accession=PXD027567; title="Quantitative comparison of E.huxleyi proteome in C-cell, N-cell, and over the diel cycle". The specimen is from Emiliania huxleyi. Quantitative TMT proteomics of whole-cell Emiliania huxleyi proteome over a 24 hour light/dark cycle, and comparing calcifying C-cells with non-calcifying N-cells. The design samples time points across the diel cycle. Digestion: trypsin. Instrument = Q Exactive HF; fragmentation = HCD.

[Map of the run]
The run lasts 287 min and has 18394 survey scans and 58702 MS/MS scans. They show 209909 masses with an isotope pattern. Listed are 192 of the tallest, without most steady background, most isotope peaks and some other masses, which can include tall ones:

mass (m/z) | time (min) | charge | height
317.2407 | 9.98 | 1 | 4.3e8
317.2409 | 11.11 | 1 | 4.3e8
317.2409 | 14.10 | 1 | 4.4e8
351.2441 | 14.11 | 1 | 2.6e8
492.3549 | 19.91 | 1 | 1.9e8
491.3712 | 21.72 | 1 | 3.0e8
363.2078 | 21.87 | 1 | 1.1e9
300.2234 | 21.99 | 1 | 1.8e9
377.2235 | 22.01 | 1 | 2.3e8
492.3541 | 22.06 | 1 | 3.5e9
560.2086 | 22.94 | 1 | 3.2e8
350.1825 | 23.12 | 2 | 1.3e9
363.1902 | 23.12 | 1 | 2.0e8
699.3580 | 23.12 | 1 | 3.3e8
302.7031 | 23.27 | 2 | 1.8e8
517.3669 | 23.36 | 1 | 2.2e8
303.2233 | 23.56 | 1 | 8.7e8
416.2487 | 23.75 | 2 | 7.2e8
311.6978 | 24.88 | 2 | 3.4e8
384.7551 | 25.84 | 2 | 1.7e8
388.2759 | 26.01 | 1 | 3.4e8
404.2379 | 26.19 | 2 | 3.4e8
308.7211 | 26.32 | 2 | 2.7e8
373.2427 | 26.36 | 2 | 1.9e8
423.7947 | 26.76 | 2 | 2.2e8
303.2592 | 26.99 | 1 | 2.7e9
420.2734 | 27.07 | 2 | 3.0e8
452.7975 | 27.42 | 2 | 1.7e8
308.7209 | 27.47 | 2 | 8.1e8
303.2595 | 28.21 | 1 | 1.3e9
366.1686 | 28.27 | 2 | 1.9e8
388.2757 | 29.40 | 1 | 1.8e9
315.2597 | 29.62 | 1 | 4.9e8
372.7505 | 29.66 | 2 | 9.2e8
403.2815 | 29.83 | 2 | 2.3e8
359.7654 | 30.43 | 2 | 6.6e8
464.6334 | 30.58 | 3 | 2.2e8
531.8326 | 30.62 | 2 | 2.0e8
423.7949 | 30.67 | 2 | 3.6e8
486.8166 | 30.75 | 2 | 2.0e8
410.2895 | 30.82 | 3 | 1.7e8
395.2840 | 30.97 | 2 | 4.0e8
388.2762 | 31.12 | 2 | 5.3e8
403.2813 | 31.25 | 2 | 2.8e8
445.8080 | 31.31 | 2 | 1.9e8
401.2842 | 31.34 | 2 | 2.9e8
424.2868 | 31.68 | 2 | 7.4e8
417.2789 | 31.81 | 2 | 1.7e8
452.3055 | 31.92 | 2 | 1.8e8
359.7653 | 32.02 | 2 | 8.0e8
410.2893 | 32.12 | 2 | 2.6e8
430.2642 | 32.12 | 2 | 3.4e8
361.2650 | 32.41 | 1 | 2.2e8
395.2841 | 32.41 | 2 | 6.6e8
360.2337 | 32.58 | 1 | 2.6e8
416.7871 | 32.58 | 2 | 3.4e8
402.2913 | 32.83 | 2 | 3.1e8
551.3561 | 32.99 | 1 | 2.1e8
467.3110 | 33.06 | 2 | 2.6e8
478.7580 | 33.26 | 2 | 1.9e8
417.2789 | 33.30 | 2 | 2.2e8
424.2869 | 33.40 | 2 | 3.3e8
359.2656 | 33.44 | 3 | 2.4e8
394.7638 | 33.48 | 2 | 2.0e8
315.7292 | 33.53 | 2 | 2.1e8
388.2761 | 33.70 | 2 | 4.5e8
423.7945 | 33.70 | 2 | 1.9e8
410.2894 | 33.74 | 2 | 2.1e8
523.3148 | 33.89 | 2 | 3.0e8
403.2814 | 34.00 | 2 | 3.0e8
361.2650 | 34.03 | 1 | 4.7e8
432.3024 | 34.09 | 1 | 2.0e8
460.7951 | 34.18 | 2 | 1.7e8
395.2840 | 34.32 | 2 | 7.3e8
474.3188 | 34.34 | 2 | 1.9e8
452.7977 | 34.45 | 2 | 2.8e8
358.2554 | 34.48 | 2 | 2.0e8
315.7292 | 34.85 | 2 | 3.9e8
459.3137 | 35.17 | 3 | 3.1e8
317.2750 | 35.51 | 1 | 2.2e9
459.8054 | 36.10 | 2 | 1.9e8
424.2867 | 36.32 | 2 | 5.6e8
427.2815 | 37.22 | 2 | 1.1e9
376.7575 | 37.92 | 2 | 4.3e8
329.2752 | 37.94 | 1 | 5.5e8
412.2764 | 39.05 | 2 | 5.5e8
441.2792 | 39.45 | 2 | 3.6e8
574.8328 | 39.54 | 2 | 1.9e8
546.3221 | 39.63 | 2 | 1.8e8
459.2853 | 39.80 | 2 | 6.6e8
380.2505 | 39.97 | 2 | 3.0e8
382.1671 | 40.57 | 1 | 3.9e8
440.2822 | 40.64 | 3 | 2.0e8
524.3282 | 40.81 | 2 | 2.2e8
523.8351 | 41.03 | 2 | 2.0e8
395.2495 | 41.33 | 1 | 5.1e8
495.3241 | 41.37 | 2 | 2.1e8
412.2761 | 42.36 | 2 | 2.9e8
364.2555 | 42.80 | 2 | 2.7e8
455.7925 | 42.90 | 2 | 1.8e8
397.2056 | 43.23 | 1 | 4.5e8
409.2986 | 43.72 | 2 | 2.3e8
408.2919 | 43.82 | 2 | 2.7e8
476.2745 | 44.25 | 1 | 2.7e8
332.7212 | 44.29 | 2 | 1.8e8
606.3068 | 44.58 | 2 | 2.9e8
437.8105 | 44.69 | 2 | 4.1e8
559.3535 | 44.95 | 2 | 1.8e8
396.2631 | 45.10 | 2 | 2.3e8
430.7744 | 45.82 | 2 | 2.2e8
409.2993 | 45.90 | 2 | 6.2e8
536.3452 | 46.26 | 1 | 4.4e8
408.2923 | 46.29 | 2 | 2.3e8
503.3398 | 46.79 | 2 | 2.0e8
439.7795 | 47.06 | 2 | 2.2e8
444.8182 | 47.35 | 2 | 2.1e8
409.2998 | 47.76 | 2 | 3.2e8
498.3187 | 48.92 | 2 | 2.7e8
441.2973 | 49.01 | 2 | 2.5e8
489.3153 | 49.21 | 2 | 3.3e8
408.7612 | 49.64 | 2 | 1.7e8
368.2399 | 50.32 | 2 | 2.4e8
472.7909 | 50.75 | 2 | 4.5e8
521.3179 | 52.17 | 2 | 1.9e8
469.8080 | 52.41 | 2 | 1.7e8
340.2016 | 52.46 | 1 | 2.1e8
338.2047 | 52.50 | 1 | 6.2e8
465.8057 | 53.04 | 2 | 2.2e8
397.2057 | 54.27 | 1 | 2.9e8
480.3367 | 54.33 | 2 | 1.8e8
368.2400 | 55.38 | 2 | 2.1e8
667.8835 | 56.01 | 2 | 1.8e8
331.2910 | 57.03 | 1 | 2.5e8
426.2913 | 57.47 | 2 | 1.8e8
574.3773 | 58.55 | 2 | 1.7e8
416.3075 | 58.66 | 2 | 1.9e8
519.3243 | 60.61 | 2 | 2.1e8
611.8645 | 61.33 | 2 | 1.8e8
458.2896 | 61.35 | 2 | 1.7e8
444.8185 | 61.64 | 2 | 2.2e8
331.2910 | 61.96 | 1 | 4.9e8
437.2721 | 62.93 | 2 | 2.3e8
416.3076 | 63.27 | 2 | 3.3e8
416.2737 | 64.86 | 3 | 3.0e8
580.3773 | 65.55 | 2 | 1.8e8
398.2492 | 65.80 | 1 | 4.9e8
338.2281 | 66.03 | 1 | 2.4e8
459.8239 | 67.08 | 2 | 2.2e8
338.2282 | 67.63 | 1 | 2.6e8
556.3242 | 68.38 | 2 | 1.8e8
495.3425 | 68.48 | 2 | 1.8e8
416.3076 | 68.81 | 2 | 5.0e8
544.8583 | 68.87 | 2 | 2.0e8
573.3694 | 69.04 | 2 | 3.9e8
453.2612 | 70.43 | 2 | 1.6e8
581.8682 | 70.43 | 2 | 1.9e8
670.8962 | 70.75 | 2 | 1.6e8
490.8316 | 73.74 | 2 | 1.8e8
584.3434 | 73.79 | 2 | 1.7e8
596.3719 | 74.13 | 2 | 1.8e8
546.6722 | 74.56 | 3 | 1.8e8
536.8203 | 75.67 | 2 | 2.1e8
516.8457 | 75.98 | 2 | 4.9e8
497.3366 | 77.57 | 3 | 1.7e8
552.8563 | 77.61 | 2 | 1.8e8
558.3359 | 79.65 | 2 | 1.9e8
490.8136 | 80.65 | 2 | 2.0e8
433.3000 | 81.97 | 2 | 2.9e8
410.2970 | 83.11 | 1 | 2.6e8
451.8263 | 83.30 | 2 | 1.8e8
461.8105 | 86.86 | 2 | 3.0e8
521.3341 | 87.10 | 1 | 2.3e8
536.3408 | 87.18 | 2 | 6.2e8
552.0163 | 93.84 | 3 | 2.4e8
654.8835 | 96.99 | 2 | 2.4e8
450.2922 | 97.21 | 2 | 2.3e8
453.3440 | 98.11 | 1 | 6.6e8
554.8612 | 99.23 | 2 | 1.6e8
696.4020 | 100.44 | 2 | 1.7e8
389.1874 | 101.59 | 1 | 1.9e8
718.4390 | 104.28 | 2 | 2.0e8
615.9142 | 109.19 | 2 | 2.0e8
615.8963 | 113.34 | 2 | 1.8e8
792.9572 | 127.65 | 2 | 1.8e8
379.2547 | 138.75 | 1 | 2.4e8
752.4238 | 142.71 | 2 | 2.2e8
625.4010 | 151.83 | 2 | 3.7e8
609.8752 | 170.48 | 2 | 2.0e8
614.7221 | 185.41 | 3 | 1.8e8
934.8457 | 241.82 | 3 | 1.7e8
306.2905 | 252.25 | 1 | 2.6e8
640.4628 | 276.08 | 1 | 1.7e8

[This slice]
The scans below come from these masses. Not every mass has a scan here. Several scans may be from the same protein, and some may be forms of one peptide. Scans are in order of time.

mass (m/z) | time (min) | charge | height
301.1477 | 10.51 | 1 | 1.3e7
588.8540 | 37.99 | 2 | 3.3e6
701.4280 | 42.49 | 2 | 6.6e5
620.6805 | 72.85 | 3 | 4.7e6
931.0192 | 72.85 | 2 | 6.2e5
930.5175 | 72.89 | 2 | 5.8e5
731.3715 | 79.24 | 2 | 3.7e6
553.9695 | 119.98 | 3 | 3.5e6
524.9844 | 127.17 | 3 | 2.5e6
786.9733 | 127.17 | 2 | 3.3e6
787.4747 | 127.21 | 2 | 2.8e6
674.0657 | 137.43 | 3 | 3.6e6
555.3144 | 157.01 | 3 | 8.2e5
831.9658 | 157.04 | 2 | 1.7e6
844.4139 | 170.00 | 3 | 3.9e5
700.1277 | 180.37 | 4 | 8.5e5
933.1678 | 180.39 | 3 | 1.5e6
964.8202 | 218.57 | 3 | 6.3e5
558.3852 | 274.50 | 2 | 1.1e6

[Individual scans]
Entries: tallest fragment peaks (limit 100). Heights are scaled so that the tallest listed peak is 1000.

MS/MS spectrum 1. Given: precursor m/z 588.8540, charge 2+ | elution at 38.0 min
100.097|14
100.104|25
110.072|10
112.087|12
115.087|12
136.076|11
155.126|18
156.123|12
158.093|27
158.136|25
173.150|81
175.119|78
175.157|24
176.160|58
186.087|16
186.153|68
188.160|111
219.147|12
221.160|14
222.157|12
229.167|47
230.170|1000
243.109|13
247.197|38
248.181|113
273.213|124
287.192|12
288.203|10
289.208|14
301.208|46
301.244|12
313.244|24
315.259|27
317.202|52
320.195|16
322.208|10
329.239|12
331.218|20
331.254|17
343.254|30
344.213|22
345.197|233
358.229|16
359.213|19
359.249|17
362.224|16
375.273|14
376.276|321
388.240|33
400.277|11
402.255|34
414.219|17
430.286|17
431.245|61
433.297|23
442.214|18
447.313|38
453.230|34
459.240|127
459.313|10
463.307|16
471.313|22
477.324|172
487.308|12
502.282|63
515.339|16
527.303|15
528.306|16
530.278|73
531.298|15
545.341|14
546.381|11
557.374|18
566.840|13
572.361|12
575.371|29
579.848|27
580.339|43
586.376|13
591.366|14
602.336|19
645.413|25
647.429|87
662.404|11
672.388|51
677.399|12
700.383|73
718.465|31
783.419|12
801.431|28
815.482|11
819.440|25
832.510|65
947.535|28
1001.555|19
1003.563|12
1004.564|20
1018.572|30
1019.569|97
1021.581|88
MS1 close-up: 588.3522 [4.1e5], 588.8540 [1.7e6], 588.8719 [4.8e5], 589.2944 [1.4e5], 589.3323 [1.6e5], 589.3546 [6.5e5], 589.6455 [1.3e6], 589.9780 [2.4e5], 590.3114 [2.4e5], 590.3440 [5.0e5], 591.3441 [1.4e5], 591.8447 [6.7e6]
Assigned peaks: y(1) 376.276, y(2) 477.324, y(4) 647.429, y(5) 718.465, y(6) 832.510, b(1) 345.197, b(2) 459.240, b(3) 530.278, b(5) 700.383, b(6) 801.431, y(1)-NH3 359.249, y(2)-H2O 459.313, y(6)-NH3 815.482, b(2)-NH3 442.214, b(6)-H2O 783.419, a(1) 317.202, a(2) 431.245, a(3) 502.282, a(5) 672.388, p-H2O++ 579.848, p-NH3++ 580.339, internal-NAG 243.109, whole tag 230.170
Candidates, best first:
  (+229.16)-DNAGLTK(+229.16) (possible, 50%)
  another sequence or form (possible, 50%)

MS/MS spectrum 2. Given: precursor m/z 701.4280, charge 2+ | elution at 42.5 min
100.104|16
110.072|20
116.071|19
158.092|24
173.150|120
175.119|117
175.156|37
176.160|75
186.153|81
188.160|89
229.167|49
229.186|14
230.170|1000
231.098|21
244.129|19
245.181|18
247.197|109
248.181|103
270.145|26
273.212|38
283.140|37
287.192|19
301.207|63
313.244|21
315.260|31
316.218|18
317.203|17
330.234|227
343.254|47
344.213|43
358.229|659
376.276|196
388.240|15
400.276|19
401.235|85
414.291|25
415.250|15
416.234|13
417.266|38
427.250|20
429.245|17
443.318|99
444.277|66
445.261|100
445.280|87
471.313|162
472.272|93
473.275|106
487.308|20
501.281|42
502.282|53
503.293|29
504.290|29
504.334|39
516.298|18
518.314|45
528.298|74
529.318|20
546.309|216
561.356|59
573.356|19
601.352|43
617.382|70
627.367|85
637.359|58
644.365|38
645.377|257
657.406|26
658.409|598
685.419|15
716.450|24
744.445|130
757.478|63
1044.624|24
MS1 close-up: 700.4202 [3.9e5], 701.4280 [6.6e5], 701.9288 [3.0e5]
Assigned peaks: y(1) 376.276, y(2) 504.334, y(3) 561.356, y(4) 658.409, y(5) 757.478, y(8) 1044.624, b(1) 358.229, b(2) 445.261, b(3) 546.309, b(4) 645.377, b(5) 744.445, y(2)-NH3 487.308, b(2)-H2O 427.250, b(3)-H2O 528.298, b(4)-H2O 627.367, a(1) 330.234, a(2) 417.266, a(3) 518.314, a(4) 617.382, a(5) 716.450, internal-PGQ 283.140, whole tag 230.170
Candidates, best first:
  (+229.16)-QSTVVPGQK(+229.16) (confident, 99%)

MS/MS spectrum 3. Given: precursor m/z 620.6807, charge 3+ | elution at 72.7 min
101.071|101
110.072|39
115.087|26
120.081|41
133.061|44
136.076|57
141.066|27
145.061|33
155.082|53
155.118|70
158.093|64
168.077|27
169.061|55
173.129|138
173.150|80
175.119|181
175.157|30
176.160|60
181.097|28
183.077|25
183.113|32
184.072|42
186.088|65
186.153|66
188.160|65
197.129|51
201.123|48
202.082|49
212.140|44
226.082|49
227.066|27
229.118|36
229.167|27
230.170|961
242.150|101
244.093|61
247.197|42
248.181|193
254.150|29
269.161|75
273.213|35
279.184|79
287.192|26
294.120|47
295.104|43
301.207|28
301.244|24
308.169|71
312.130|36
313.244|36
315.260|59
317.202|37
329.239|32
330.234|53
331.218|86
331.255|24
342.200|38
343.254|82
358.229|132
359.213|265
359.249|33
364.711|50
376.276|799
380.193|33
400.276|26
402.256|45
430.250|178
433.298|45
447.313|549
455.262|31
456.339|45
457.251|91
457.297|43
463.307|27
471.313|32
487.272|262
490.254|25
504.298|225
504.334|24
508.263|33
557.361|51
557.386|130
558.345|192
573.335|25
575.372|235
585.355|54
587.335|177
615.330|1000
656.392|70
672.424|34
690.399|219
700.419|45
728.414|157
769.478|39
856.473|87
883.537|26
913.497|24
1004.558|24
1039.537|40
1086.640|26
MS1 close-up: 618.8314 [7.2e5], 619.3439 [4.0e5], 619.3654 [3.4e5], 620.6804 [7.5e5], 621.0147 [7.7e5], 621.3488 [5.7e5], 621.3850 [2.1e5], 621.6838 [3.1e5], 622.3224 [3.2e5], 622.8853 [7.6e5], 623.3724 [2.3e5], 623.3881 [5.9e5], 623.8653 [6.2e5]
Assigned peaks: y(1) 376.276, y(2) 447.313, y(3) 575.372, y(4) 690.399, y(8) 1004.558, b(1) 359.213, b(2) 430.250, b(3) 487.272, b(4) 615.330, b(5) 728.414, b(6) 856.473, b(7) 913.497, y(1)-NH3 359.249, y(3)-H2O 557.361, y(3)-NH3 558.345, b(9)-H2O 1039.537, a(1) 331.218, a(2) 402.256, a(4) 587.335, a(5) 700.419, internal-GS 145.061, internal-GQ-CO 158.093, internal-SI-CO 173.129, internal-SI-H2O 183.113, internal-GGS-H2O 184.072, internal-GQ 186.088, internal-SI 201.123, internal-GGS 202.082, internal-ID 229.118, internal-QL 242.150, internal-DQ 244.093, imm. Q 101.071, whole tag 230.170
Candidates, best first:
  (+229.16)-EAGQLQGGSIDQAK(+229.16) (confident, 99%)

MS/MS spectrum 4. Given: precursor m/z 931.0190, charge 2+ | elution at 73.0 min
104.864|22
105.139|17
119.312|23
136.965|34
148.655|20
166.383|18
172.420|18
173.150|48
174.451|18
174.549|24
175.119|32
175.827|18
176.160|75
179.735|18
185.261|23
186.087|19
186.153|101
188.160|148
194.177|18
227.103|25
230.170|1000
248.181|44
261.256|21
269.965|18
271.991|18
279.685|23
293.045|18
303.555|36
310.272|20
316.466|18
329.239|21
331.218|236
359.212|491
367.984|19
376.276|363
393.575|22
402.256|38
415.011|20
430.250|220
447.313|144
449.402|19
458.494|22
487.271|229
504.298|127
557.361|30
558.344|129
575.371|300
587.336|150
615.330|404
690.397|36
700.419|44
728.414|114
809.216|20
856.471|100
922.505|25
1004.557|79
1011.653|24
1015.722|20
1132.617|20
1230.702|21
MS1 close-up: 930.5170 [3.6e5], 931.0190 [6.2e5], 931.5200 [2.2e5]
Assigned peaks: y(1) 376.276, y(2) 447.313, y(3) 575.371, y(4) 690.397, y(8) 1004.557, y(9) 1132.617, b(1) 359.212, b(2) 430.250, b(3) 487.271, b(4) 615.330, b(5) 728.414, b(6) 856.471, y(3)-H2O 557.361, y(3)-NH3 558.344, a(1) 331.218, a(2) 402.256, a(4) 587.336, a(5) 700.419, internal-GQ 186.087, whole tag 230.170
Candidates, best first:
  (+229.16)-EAGQLQGGSIDQAK(+229.16) via the M+1 peak (confident, 99%)

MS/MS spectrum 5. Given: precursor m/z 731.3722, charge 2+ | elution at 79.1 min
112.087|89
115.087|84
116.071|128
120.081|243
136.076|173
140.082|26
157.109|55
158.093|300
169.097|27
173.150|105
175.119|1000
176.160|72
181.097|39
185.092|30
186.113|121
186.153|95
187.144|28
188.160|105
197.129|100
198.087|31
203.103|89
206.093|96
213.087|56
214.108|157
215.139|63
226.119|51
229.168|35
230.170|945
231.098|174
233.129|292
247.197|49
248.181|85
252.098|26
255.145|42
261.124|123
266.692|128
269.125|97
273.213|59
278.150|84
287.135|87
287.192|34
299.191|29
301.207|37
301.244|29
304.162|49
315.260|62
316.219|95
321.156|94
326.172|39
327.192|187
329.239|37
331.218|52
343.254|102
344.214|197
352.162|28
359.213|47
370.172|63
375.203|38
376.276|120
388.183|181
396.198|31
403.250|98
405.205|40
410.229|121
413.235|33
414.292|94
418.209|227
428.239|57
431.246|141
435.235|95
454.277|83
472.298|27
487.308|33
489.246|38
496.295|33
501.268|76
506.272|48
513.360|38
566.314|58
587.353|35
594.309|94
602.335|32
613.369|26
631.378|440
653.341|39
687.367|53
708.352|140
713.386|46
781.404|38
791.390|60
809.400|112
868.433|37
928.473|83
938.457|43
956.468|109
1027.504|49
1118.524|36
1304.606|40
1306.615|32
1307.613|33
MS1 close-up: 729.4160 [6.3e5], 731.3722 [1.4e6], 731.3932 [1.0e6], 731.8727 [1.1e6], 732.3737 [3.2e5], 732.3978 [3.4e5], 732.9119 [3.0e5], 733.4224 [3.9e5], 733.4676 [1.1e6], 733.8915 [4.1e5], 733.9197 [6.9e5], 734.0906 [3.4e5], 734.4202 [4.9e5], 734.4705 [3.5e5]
Assigned peaks: y(1) 175.119, y(3) 435.235, y(4) 506.272, y(5) 653.341, y(7) 868.433, y(9) 1118.524, b(1) 344.214, b(2) 431.246, b(3) 594.309, b(4) 708.352, b(5) 809.400, b(6) 956.468, b(7) 1027.504, y(1)-H2O 157.109, y(1)-NH3 158.093, y(2)-NH3 321.156, y(3)-NH3 418.209, y(4)-NH3 489.246, b(2)-H2O 413.235, b(5)-H2O 791.390, b(6)-H2O 938.457, a(1) 316.219, a(2) 403.250, a(3) 566.314, a(5) 781.404, a(6) 928.473, imm. R-NH3 112.087, imm. F 120.081, imm. Y 136.076, whole tag 230.170
Candidates, best first:
  (+229.16)-NSYNTFAPYR (confident, 99%)

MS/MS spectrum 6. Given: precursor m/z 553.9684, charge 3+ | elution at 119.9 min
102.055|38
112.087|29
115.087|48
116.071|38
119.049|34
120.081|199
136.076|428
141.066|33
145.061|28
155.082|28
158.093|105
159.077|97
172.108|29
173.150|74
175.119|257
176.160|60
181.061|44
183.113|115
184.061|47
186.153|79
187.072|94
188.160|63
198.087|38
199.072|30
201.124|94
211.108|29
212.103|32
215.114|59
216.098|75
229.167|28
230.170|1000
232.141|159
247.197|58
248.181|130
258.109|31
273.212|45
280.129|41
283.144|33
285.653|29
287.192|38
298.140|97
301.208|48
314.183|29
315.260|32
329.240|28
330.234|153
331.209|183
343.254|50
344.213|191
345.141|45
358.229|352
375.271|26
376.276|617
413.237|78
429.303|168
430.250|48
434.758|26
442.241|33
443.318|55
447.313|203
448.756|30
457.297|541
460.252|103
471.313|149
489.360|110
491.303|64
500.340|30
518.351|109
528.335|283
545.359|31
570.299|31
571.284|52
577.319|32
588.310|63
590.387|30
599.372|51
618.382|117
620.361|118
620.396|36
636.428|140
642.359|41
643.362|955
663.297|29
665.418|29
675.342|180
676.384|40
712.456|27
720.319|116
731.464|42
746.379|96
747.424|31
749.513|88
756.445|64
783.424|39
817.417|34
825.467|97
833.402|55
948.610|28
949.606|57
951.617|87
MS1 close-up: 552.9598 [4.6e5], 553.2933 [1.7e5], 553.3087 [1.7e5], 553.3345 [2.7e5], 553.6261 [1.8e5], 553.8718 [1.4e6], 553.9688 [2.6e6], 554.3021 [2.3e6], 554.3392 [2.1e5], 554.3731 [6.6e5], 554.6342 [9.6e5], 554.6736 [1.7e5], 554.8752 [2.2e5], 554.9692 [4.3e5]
Assigned peaks: y(1) 175.119, y(2) 232.141, y(3) 331.209, y(4) 460.252, y(5) 588.310, y(6) 675.342, y(7) 746.379, y(8) 817.417, b(1) 287.192, b(2) 344.213, b(3) 457.297, b(4) 528.335, b(5) 643.362, b(6) 756.445, y(1)-NH3 158.093, y(2)-NH3 215.114, y(3)-NH3 314.183, y(4)-H2O 442.241, y(5)-H2O 570.299, y(5)-NH3 571.284, y(5)-H2O++ 285.653, b(7)-H2O 825.467, a(3) 429.303, a(4) 500.340, internal-SQE 345.141, internal-IADL 413.237, imm. E 102.055, imm. R-NH3 112.087, whole tag 230.170
Candidates, best first:
  (+229.16)-GGIADLSAASQEVGR (confident, 99%)
Probably co-isolated: (+229.16)-C(+57.02)SGEGIYFAAK(+229.16) [z=3] - y(1) 376.276, y(2) 447.313, y(3) 518.351, b(4) 663.297, y(4) 665.418, b(5) 720.319, b(6) 833.402

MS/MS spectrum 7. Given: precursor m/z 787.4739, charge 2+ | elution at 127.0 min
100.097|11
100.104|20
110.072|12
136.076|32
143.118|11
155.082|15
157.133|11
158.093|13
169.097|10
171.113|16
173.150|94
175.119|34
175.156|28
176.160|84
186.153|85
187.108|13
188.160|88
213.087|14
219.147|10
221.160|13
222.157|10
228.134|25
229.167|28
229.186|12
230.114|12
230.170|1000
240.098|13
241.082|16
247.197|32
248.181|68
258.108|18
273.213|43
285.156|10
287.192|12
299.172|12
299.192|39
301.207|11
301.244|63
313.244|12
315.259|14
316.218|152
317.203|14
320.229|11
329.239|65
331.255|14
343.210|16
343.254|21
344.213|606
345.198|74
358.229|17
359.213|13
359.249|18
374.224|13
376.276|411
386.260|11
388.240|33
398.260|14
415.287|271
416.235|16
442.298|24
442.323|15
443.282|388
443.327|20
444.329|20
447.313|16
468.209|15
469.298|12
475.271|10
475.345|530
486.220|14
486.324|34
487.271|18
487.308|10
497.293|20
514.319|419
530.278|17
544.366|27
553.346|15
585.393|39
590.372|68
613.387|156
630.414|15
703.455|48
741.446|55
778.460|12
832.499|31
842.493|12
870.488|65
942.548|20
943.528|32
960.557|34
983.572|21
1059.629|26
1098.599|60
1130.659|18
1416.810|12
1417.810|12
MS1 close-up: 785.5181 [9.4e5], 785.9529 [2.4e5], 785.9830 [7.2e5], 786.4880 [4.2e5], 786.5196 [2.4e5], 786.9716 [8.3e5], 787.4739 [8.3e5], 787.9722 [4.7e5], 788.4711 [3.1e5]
Assigned peaks: y(1) 376.276, y(2) 475.345, y(3) 590.372, y(4) 703.455, y(5) 832.499, y(6) 960.557, y(7) 1059.629, y(8) 1130.659, b(1) 344.213, b(2) 443.282, b(3) 514.319, b(4) 613.387, b(5) 741.446, b(6) 870.488, b(7) 983.572, b(8) 1098.599, y(1)-NH3 359.249, y(6)-H2O 942.548, y(6)-NH3 943.528, b(3)-NH3 497.293, a(1) 316.218, a(2) 415.287, a(3) 486.324, a(4) 585.393, a(6) 842.493, p-NH3++ 778.460, internal-VA-CO 143.118, internal-VA 171.113, internal-VQ 228.134, internal-QE-CO 230.114, internal-QE-H2O 240.098, internal-QE 258.108, internal-AVQ 299.172, internal-QELD 486.220, whole tag 230.170
Candidates, best first:
  (+229.16)-NVAVQELDVK(+229.16) via the M+1 peak (confident, 99%)

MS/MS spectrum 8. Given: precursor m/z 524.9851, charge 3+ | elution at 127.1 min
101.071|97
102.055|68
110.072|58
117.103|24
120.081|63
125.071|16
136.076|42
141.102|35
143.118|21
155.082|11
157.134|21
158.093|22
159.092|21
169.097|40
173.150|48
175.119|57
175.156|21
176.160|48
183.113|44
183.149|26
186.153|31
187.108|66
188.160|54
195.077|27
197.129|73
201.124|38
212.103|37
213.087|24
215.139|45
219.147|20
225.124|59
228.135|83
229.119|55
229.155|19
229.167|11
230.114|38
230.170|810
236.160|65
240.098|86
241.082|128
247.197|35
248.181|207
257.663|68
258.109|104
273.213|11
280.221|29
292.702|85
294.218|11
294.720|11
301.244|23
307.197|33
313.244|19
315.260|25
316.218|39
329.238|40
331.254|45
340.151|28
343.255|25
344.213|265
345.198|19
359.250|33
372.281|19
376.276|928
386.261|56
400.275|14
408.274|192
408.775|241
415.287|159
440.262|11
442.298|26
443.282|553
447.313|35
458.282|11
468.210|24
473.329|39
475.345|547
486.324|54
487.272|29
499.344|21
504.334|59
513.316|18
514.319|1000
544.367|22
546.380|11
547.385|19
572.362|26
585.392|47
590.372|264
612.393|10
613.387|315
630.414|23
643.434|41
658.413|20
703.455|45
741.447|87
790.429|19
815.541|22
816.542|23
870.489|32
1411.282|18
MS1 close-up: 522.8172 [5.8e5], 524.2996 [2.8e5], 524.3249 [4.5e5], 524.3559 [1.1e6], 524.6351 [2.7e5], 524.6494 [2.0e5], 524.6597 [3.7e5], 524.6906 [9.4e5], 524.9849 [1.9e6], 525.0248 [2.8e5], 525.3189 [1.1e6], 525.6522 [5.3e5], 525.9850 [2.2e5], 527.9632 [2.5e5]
Assigned peaks: y(1) 376.276, y(2) 475.345, y(3) 590.372, y(4) 703.455, b(1) 344.213, b(2) 443.282, b(3) 514.319, b(4) 613.387, b(5) 741.447, b(6) 870.489, y(1)-NH3 359.250, y(3)-H2O 572.362, a(1) 316.218, a(2) 415.287, a(3) 486.324, a(4) 585.392, internal-LD-CO 201.124, internal-VQ 228.135, internal-LD 229.119, internal-QE-CO 230.114, internal-QE-H2O 240.098, internal-QE 258.109, imm. Q 101.071, imm. E 102.055, whole tag 230.170
Candidates, best first:
  (+229.16)-NVAVQELDVK(+229.16) (confident, 99%)

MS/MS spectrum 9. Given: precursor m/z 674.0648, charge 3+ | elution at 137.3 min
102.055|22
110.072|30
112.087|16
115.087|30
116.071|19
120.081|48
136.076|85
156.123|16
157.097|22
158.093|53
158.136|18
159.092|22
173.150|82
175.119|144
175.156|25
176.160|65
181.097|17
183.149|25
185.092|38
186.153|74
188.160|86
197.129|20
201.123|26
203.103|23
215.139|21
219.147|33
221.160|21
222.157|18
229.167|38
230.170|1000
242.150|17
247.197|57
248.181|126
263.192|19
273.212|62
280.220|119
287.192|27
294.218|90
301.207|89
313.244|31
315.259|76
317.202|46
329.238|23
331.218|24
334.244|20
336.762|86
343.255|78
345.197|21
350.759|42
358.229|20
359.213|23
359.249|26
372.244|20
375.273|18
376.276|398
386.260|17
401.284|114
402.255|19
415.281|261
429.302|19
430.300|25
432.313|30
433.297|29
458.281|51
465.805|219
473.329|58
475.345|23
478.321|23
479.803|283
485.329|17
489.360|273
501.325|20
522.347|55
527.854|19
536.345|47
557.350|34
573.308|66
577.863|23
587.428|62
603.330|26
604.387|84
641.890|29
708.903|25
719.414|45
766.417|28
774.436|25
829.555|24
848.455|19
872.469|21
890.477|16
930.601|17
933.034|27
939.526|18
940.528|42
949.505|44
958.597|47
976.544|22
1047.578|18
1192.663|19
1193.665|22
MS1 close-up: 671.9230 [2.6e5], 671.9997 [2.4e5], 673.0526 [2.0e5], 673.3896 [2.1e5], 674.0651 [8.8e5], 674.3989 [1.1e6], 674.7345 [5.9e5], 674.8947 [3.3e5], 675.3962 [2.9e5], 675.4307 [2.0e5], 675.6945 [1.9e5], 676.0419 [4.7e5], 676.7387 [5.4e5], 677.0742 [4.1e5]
Assigned peaks: y(1) 376.276, y(2) 489.360, y(3) 604.387, y(4) 719.414, y(5) 848.455, y(6) 949.505, b(1) 587.428, b(1)++ 294.218, b(2)++ 350.759, b(3) 829.555, b(3)++ 415.281, b(4) 958.597, b(4)++ 479.803, b(5)++ 536.345, b(8)++ 708.903, b(9)++ 766.417, y(1)-NH3 359.249, b(6)-H2O++ 577.863, a(4) 930.601, imm. E 102.055, whole tag 230.170
Candidates, best first:
  (+229.16)-K(+229.16)IEEITEDDLK(+229.16) (confident, 99%)

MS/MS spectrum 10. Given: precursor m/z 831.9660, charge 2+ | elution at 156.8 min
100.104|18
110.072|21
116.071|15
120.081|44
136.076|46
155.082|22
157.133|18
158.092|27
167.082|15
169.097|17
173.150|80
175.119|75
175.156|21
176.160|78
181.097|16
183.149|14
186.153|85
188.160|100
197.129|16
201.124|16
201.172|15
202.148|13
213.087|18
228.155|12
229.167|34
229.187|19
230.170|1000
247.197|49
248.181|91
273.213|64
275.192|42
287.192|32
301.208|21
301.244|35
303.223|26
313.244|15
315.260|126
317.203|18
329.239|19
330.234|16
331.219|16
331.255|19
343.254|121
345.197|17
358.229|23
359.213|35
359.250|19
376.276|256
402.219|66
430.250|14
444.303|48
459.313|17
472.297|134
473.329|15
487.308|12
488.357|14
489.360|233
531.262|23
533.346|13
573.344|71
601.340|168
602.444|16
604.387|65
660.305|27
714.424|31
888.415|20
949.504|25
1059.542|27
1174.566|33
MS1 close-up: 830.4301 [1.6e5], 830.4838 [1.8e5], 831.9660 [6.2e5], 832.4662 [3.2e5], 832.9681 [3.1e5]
Compared with scan 9, this peptide measures about 357.26 Da lighter. Recurring here: scan 9's y(1), y(2), y(3) and y(6). Moved by the same mass: scan 9's b(3) to 472.297 (b(2) here), b(4) to 601.340 (b(3) here).
Assigned peaks: y(1) 376.276, y(2) 489.360, y(3) 604.387, y(6) 949.504, b(1) 343.254, b(2) 472.297, b(3) 601.340, b(4) 714.424, b(7) 1059.542, b(8) 1174.566, y(1)-NH3 359.250, a(1) 315.260, a(2) 444.303, a(3) 573.344, whole tag 230.170
Candidates, best first:
  (+229.16)-IEEITEDDLK(+229.16) (confident, 99%)

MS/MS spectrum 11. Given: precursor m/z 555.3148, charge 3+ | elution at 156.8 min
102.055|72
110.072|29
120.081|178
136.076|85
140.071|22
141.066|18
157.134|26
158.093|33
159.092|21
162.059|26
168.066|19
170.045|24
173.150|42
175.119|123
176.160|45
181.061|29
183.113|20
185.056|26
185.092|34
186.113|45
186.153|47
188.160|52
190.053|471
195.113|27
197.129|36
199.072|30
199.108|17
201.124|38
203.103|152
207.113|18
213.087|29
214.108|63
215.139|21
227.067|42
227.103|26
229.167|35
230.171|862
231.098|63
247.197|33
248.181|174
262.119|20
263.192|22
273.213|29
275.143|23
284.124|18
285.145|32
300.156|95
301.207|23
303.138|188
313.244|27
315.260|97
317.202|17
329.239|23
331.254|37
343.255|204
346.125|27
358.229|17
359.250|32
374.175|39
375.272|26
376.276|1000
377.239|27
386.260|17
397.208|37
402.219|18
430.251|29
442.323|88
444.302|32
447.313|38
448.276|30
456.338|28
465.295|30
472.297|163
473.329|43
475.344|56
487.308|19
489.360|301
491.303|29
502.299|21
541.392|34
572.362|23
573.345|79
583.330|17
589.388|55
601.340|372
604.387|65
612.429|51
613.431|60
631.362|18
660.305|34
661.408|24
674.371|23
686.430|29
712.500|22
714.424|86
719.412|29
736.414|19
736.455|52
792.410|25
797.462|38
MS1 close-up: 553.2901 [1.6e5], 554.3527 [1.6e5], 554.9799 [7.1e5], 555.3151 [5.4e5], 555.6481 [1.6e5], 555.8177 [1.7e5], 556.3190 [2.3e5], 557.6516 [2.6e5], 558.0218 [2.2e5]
Assigned peaks: y(1) 376.276, y(2) 489.360, y(3) 604.387, y(4) 719.412, b(1) 343.255, b(2) 472.297, b(3) 601.340, b(4) 714.424, y(1)-NH3 359.250, b(3)-H2O 583.330, b(5)-H2O 797.462, a(1) 315.260, a(2) 444.302, a(3) 573.345, a(4) 686.430, internal-TED 346.125, imm. E 102.055, whole tag 230.171
Candidates, best first:
  (+229.16)-IEEITEDDLK(+229.16) via the M+1 peak (confident, 99%)

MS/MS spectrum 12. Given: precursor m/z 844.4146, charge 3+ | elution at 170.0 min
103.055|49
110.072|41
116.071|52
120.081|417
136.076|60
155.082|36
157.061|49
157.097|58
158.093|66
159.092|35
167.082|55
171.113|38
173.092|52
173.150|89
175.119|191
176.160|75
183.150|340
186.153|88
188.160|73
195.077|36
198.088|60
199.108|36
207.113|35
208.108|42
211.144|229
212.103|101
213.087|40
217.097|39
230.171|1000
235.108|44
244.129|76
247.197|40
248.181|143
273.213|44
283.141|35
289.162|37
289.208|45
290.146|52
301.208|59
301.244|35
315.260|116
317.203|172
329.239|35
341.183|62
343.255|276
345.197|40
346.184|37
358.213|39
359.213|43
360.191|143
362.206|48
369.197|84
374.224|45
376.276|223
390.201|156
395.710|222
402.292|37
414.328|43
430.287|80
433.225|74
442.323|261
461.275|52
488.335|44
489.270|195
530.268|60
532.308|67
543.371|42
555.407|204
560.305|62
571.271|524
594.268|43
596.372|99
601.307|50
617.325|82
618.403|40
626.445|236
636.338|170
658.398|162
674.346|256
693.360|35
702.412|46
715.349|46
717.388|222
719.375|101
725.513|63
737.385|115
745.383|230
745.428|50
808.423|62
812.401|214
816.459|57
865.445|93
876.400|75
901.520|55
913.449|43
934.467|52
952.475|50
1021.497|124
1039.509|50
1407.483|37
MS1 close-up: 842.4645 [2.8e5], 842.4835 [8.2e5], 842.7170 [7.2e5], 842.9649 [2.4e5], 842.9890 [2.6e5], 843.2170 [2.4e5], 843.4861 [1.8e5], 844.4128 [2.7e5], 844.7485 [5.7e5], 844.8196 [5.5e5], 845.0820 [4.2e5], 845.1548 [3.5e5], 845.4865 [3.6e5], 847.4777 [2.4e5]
Assigned peaks: y(1) 175.119, y(2) 289.162, y(5) 594.268, y(8) 876.400, b(1) 390.201, b(2) 489.270, b(3) 636.338, b(4) 737.385, b(5) 808.423, b(6) 865.445, b(7) 952.475, b(8) 1039.509, y(1)-NH3 158.093, y(5)-CH4SO 530.268, y(6)-CH4SO 601.307, y(7)-CH4SO 715.349, y(8)-CH4SO 812.401, y(9)-CH4SO 913.449, b(4)-H2O 719.375, b(7)-H2O 934.467, b(8)-H2O 1021.497, a(1) 362.206, a(2) 461.275, imm. F 120.081, whole tag 230.171
Candidates, best first:
  (+229.16)-C(+57.02)VFTAGSSPLFSATPNAGTM(+15.99)NR (confident, 99%)

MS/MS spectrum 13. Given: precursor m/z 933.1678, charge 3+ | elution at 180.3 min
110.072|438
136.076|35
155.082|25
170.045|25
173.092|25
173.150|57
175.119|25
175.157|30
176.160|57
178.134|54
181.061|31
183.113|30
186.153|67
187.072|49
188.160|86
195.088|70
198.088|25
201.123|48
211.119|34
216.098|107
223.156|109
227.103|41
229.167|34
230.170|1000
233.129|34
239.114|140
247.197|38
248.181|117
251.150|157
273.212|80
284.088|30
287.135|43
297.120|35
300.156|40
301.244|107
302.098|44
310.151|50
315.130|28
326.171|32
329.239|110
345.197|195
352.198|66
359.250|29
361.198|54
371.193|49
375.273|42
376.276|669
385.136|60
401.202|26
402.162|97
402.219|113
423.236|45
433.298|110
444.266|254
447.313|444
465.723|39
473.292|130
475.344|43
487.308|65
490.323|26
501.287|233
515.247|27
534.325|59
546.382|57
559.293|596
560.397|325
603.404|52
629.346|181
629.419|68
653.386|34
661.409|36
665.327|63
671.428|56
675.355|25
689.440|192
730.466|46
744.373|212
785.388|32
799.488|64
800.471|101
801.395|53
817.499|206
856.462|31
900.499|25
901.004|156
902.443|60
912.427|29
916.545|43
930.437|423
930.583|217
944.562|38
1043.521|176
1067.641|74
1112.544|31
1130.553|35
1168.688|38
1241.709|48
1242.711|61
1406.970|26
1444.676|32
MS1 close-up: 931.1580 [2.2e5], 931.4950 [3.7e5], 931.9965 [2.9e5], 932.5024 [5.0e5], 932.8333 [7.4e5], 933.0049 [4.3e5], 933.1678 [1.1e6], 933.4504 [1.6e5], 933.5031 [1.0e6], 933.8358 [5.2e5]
Assigned peaks: y(1) 376.276, y(2) 447.313, y(3) 560.397, y(4) 689.440, y(5) 817.499, y(6) 930.583, y(7) 1067.641, y(7)++ 534.325, y(8) 1168.688, b(1) 345.197, b(2) 402.219, b(3) 501.287, b(4) 629.346, b(5) 744.373, b(6) 801.395, b(7) 930.437, b(8) 1043.521, b(9) 1130.553, b(12) 1444.676, y(1)-NH3 359.250, y(4)-H2O 671.428, y(5)-H2O 799.488, y(5)-NH3 800.471, b(7)-H2O 912.427, b(9)-H2O 1112.544, a(3) 473.292, a(7) 902.443, internal-AT-H2O 155.082, internal-AT 173.092, internal-IS-H2O 183.113, internal-GE 187.072, internal-SQ-H2O 198.088, internal-IS 201.123, internal-TH-CO 211.119, internal-SQ 216.098, internal-HL-CO 223.156, internal-TH 239.114, internal-HL 251.150, internal-DGE-H2O 284.088, internal-SQA 287.135, internal-GEI 300.156, internal-DGE 302.098, internal-ATH 310.151, internal-QAD 315.130, internal-THL 352.198, internal-LQE 371.193, internal-DLAT 401.202, internal-SQAD 402.162, internal-LATH 423.236, imm. H 110.072, whole tag 230.170
Candidates, best first:
  (+229.16)-DGVQDGEISQADLATHLQELAK(+229.16) via the M+1 peak (confident, 99%)

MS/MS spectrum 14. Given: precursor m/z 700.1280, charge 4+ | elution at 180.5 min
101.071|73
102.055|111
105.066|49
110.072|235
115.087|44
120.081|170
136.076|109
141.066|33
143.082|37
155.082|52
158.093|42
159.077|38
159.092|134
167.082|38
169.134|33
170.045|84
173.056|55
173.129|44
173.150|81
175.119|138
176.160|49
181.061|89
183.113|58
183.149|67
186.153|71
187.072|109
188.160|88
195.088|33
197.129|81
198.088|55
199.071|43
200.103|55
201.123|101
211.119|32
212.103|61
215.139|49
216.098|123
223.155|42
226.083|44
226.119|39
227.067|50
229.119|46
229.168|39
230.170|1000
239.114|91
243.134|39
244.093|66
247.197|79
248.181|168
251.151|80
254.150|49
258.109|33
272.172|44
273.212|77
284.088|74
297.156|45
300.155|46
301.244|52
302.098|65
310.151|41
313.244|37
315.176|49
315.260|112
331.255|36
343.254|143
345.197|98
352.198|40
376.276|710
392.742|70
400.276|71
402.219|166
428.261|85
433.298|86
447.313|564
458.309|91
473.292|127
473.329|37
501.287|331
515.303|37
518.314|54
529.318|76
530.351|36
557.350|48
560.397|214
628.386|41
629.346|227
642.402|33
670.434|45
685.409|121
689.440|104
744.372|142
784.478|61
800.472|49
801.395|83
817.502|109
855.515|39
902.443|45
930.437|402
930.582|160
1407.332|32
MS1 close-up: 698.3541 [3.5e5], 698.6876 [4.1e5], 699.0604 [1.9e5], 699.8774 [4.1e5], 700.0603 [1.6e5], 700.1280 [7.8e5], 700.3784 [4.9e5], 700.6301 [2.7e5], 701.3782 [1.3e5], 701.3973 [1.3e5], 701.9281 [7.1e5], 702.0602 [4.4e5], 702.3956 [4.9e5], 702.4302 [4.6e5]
Assigned peaks: y(1) 376.276, y(2) 447.313, y(3) 560.397, y(4) 689.440, y(5) 817.502, y(6) 930.582, b(1) 345.197, b(2) 402.219, b(3) 501.287, b(4) 629.346, b(5) 744.372, b(6) 801.395, b(7) 930.437, y(5)-NH3 800.472, a(3) 473.292, a(7) 902.443, internal-DGE-H2O 284.088, internal-GEI 300.155, internal-DGE 302.098, internal-ATH 310.151, internal-THL 352.198, imm. Q 101.071, imm. E 102.055, imm. H 110.072, whole tag 230.170
Candidates, best first:
  (+229.16)-DGVQDGEISQADLATHLQELAK(+229.16) via the M+1 peak (confident, 99%)

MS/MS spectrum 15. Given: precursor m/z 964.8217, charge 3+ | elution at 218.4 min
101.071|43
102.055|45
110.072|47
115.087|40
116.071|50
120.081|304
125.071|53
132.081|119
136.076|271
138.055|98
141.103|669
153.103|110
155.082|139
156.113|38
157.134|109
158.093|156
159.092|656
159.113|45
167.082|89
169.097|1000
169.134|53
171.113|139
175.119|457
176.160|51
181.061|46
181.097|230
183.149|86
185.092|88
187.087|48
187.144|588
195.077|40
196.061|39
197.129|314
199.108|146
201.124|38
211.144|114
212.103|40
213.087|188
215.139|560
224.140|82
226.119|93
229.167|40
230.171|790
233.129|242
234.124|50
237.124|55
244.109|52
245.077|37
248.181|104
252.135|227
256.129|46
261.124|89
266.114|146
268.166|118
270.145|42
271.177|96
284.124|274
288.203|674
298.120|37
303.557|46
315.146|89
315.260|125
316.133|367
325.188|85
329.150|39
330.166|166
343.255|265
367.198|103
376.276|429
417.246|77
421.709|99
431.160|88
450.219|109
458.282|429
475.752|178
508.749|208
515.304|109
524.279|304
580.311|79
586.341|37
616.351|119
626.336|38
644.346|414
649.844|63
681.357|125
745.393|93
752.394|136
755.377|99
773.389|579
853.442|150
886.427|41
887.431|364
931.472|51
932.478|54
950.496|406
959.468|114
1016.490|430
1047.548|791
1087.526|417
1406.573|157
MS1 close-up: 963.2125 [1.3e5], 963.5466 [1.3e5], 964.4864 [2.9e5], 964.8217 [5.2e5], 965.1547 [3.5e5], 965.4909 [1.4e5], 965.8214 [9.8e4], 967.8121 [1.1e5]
Assigned peaks: y(1) 175.119, y(2) 288.203, y(3) 417.246, y(4) 580.311, y(5) 681.357, y(6) 752.394, y(7) 853.442, y(8) 950.496, y(8)++ 475.752, y(9) 1047.548, y(9)++ 524.279, b(1) 343.255, b(2) 458.282, b(3) 515.304, b(4) 644.346, b(5) 773.389, b(6) 959.468, b(7) 1016.490, b(8) 1087.526, y(1)-NH3 158.093, y(2)-NH3 271.177, y(8)-H2O 932.478, b(4)-H2O 626.336, b(5)-H2O 755.377, a(1) 315.260, a(4) 616.351, a(5) 745.393, a(6) 931.472, internal-PA-CO 141.103, internal-PA 169.097, internal-PT-CO 171.113, internal-PT-H2O 181.097, internal-DP-CO 185.092, internal-IT-CO 187.144, internal-IT-H2O 197.129, internal-PT 199.108, internal-DP 213.087, internal-IT 215.139, internal-WG 244.109, internal-PTA-H2O 252.135, internal-PTA 270.145, internal-DPA 284.124, internal-WGA 315.146, internal-PAM(+15.99) 316.133, internal-TLD 330.166, internal-PPTA 367.198, internal-DPAM(+15.99) 431.160, imm. E 102.055, imm. Y 136.076, imm. W 159.092, whole tag 230.171
Candidates, best first:
  (+229.16)-LDGEEWGAITLDPAM(+15.99)PPTATYELR via the M+1 peak (confident, 98%)

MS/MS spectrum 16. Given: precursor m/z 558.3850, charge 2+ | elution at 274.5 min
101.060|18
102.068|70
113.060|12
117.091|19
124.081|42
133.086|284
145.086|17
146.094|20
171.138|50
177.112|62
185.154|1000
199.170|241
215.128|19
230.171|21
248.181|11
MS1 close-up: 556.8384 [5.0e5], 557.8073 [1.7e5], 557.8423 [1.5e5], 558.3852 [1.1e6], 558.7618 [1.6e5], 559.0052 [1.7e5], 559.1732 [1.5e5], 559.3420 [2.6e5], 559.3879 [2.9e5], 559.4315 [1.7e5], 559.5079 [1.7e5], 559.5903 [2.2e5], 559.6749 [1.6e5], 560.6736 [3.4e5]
Assigned peaks: no assignments
Candidates, best first: not identified

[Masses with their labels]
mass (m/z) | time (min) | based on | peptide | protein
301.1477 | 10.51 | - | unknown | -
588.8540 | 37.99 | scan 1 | (+229.16)-DNAGLTK(+229.16) (uncertain) | 2Fe-2S ferredoxin-type domain-containing protein (A0A7S3RQS5), if the peptide is right
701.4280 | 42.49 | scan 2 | (+229.16)-QSTVVPGQK(+229.16) | 2Fe-2S ferredoxin-type domain-containing protein (A0A7S3RQS5)
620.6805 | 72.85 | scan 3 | (+229.16)-EAGQLQGGSIDQAK(+229.16) | MSP domain-containing protein (A0A7S3S7A6)
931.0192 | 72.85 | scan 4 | (+229.16)-EAGQLQGGSIDQAK(+229.16) via the M+1 peak | MSP domain-containing protein (A0A7S3S7A6)
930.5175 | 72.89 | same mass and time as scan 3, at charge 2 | (+229.16)-EAGQLQGGSIDQAK(+229.16) | MSP domain-containing protein (A0A7S3S7A6)
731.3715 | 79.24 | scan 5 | (+229.16)-NSYNTFAPYR | MSP domain-containing protein (A0A7S3S7A6)
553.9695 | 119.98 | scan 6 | (+229.16)-GGIADLSAASQEVGR | MSP domain-containing protein (A0A7S3S7A6)
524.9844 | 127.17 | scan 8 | (+229.16)-NVAVQELDVK(+229.16) | MSP domain-containing protein (A0A7S3S7A6)
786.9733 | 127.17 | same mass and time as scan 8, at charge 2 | (+229.16)-NVAVQELDVK(+229.16) | MSP domain-containing protein (A0A7S3S7A6)
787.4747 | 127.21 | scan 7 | (+229.16)-NVAVQELDVK(+229.16) via the M+1 peak | MSP domain-containing protein (A0A7S3S7A6)
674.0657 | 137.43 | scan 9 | (+229.16)-K(+229.16)IEEITEDDLK(+229.16) | MSP domain-containing protein (A0A7S3S7A6)
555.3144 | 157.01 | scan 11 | (+229.16)-IEEITEDDLK(+229.16) via the M+1 peak | MSP domain-containing protein (A0A7S3S7A6)
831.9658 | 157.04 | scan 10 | (+229.16)-IEEITEDDLK(+229.16) | MSP domain-containing protein (A0A7S3S7A6)
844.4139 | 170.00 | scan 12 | (+229.16)-C(+57.02)VFTAGSSPLFSATPNAGTM(+15.99)NR | MSP domain-containing protein (A0A7S3S7A6)
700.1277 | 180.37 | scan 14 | (+229.16)-DGVQDGEISQADLATHLQELAK(+229.16) via the M+1 peak | MSP domain-containing protein (A0A7S3S7A6)
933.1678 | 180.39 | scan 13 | (+229.16)-DGVQDGEISQADLATHLQELAK(+229.16) via the M+1 peak | MSP domain-containing protein (A0A7S3S7A6)
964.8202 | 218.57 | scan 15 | (+229.16)-LDGEEWGAITLDPAM(+15.99)PPTATYELR via the M+1 peak | MSP domain-containing protein (A0A7S3S7A6)
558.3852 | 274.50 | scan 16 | unknown | -

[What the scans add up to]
- Scans 3, 4, 5, 6, 7, 8, 9, 10, 11, 12, 13, 14 and 15: 9 peptides of MSP domain-containing protein (EHUX00137_LOCUS15497, A0A7S3S7A6). These scans cover residues 58-71, 117-131, 160-170, 228-249, 255-278 and 283-324 of its 366 residues.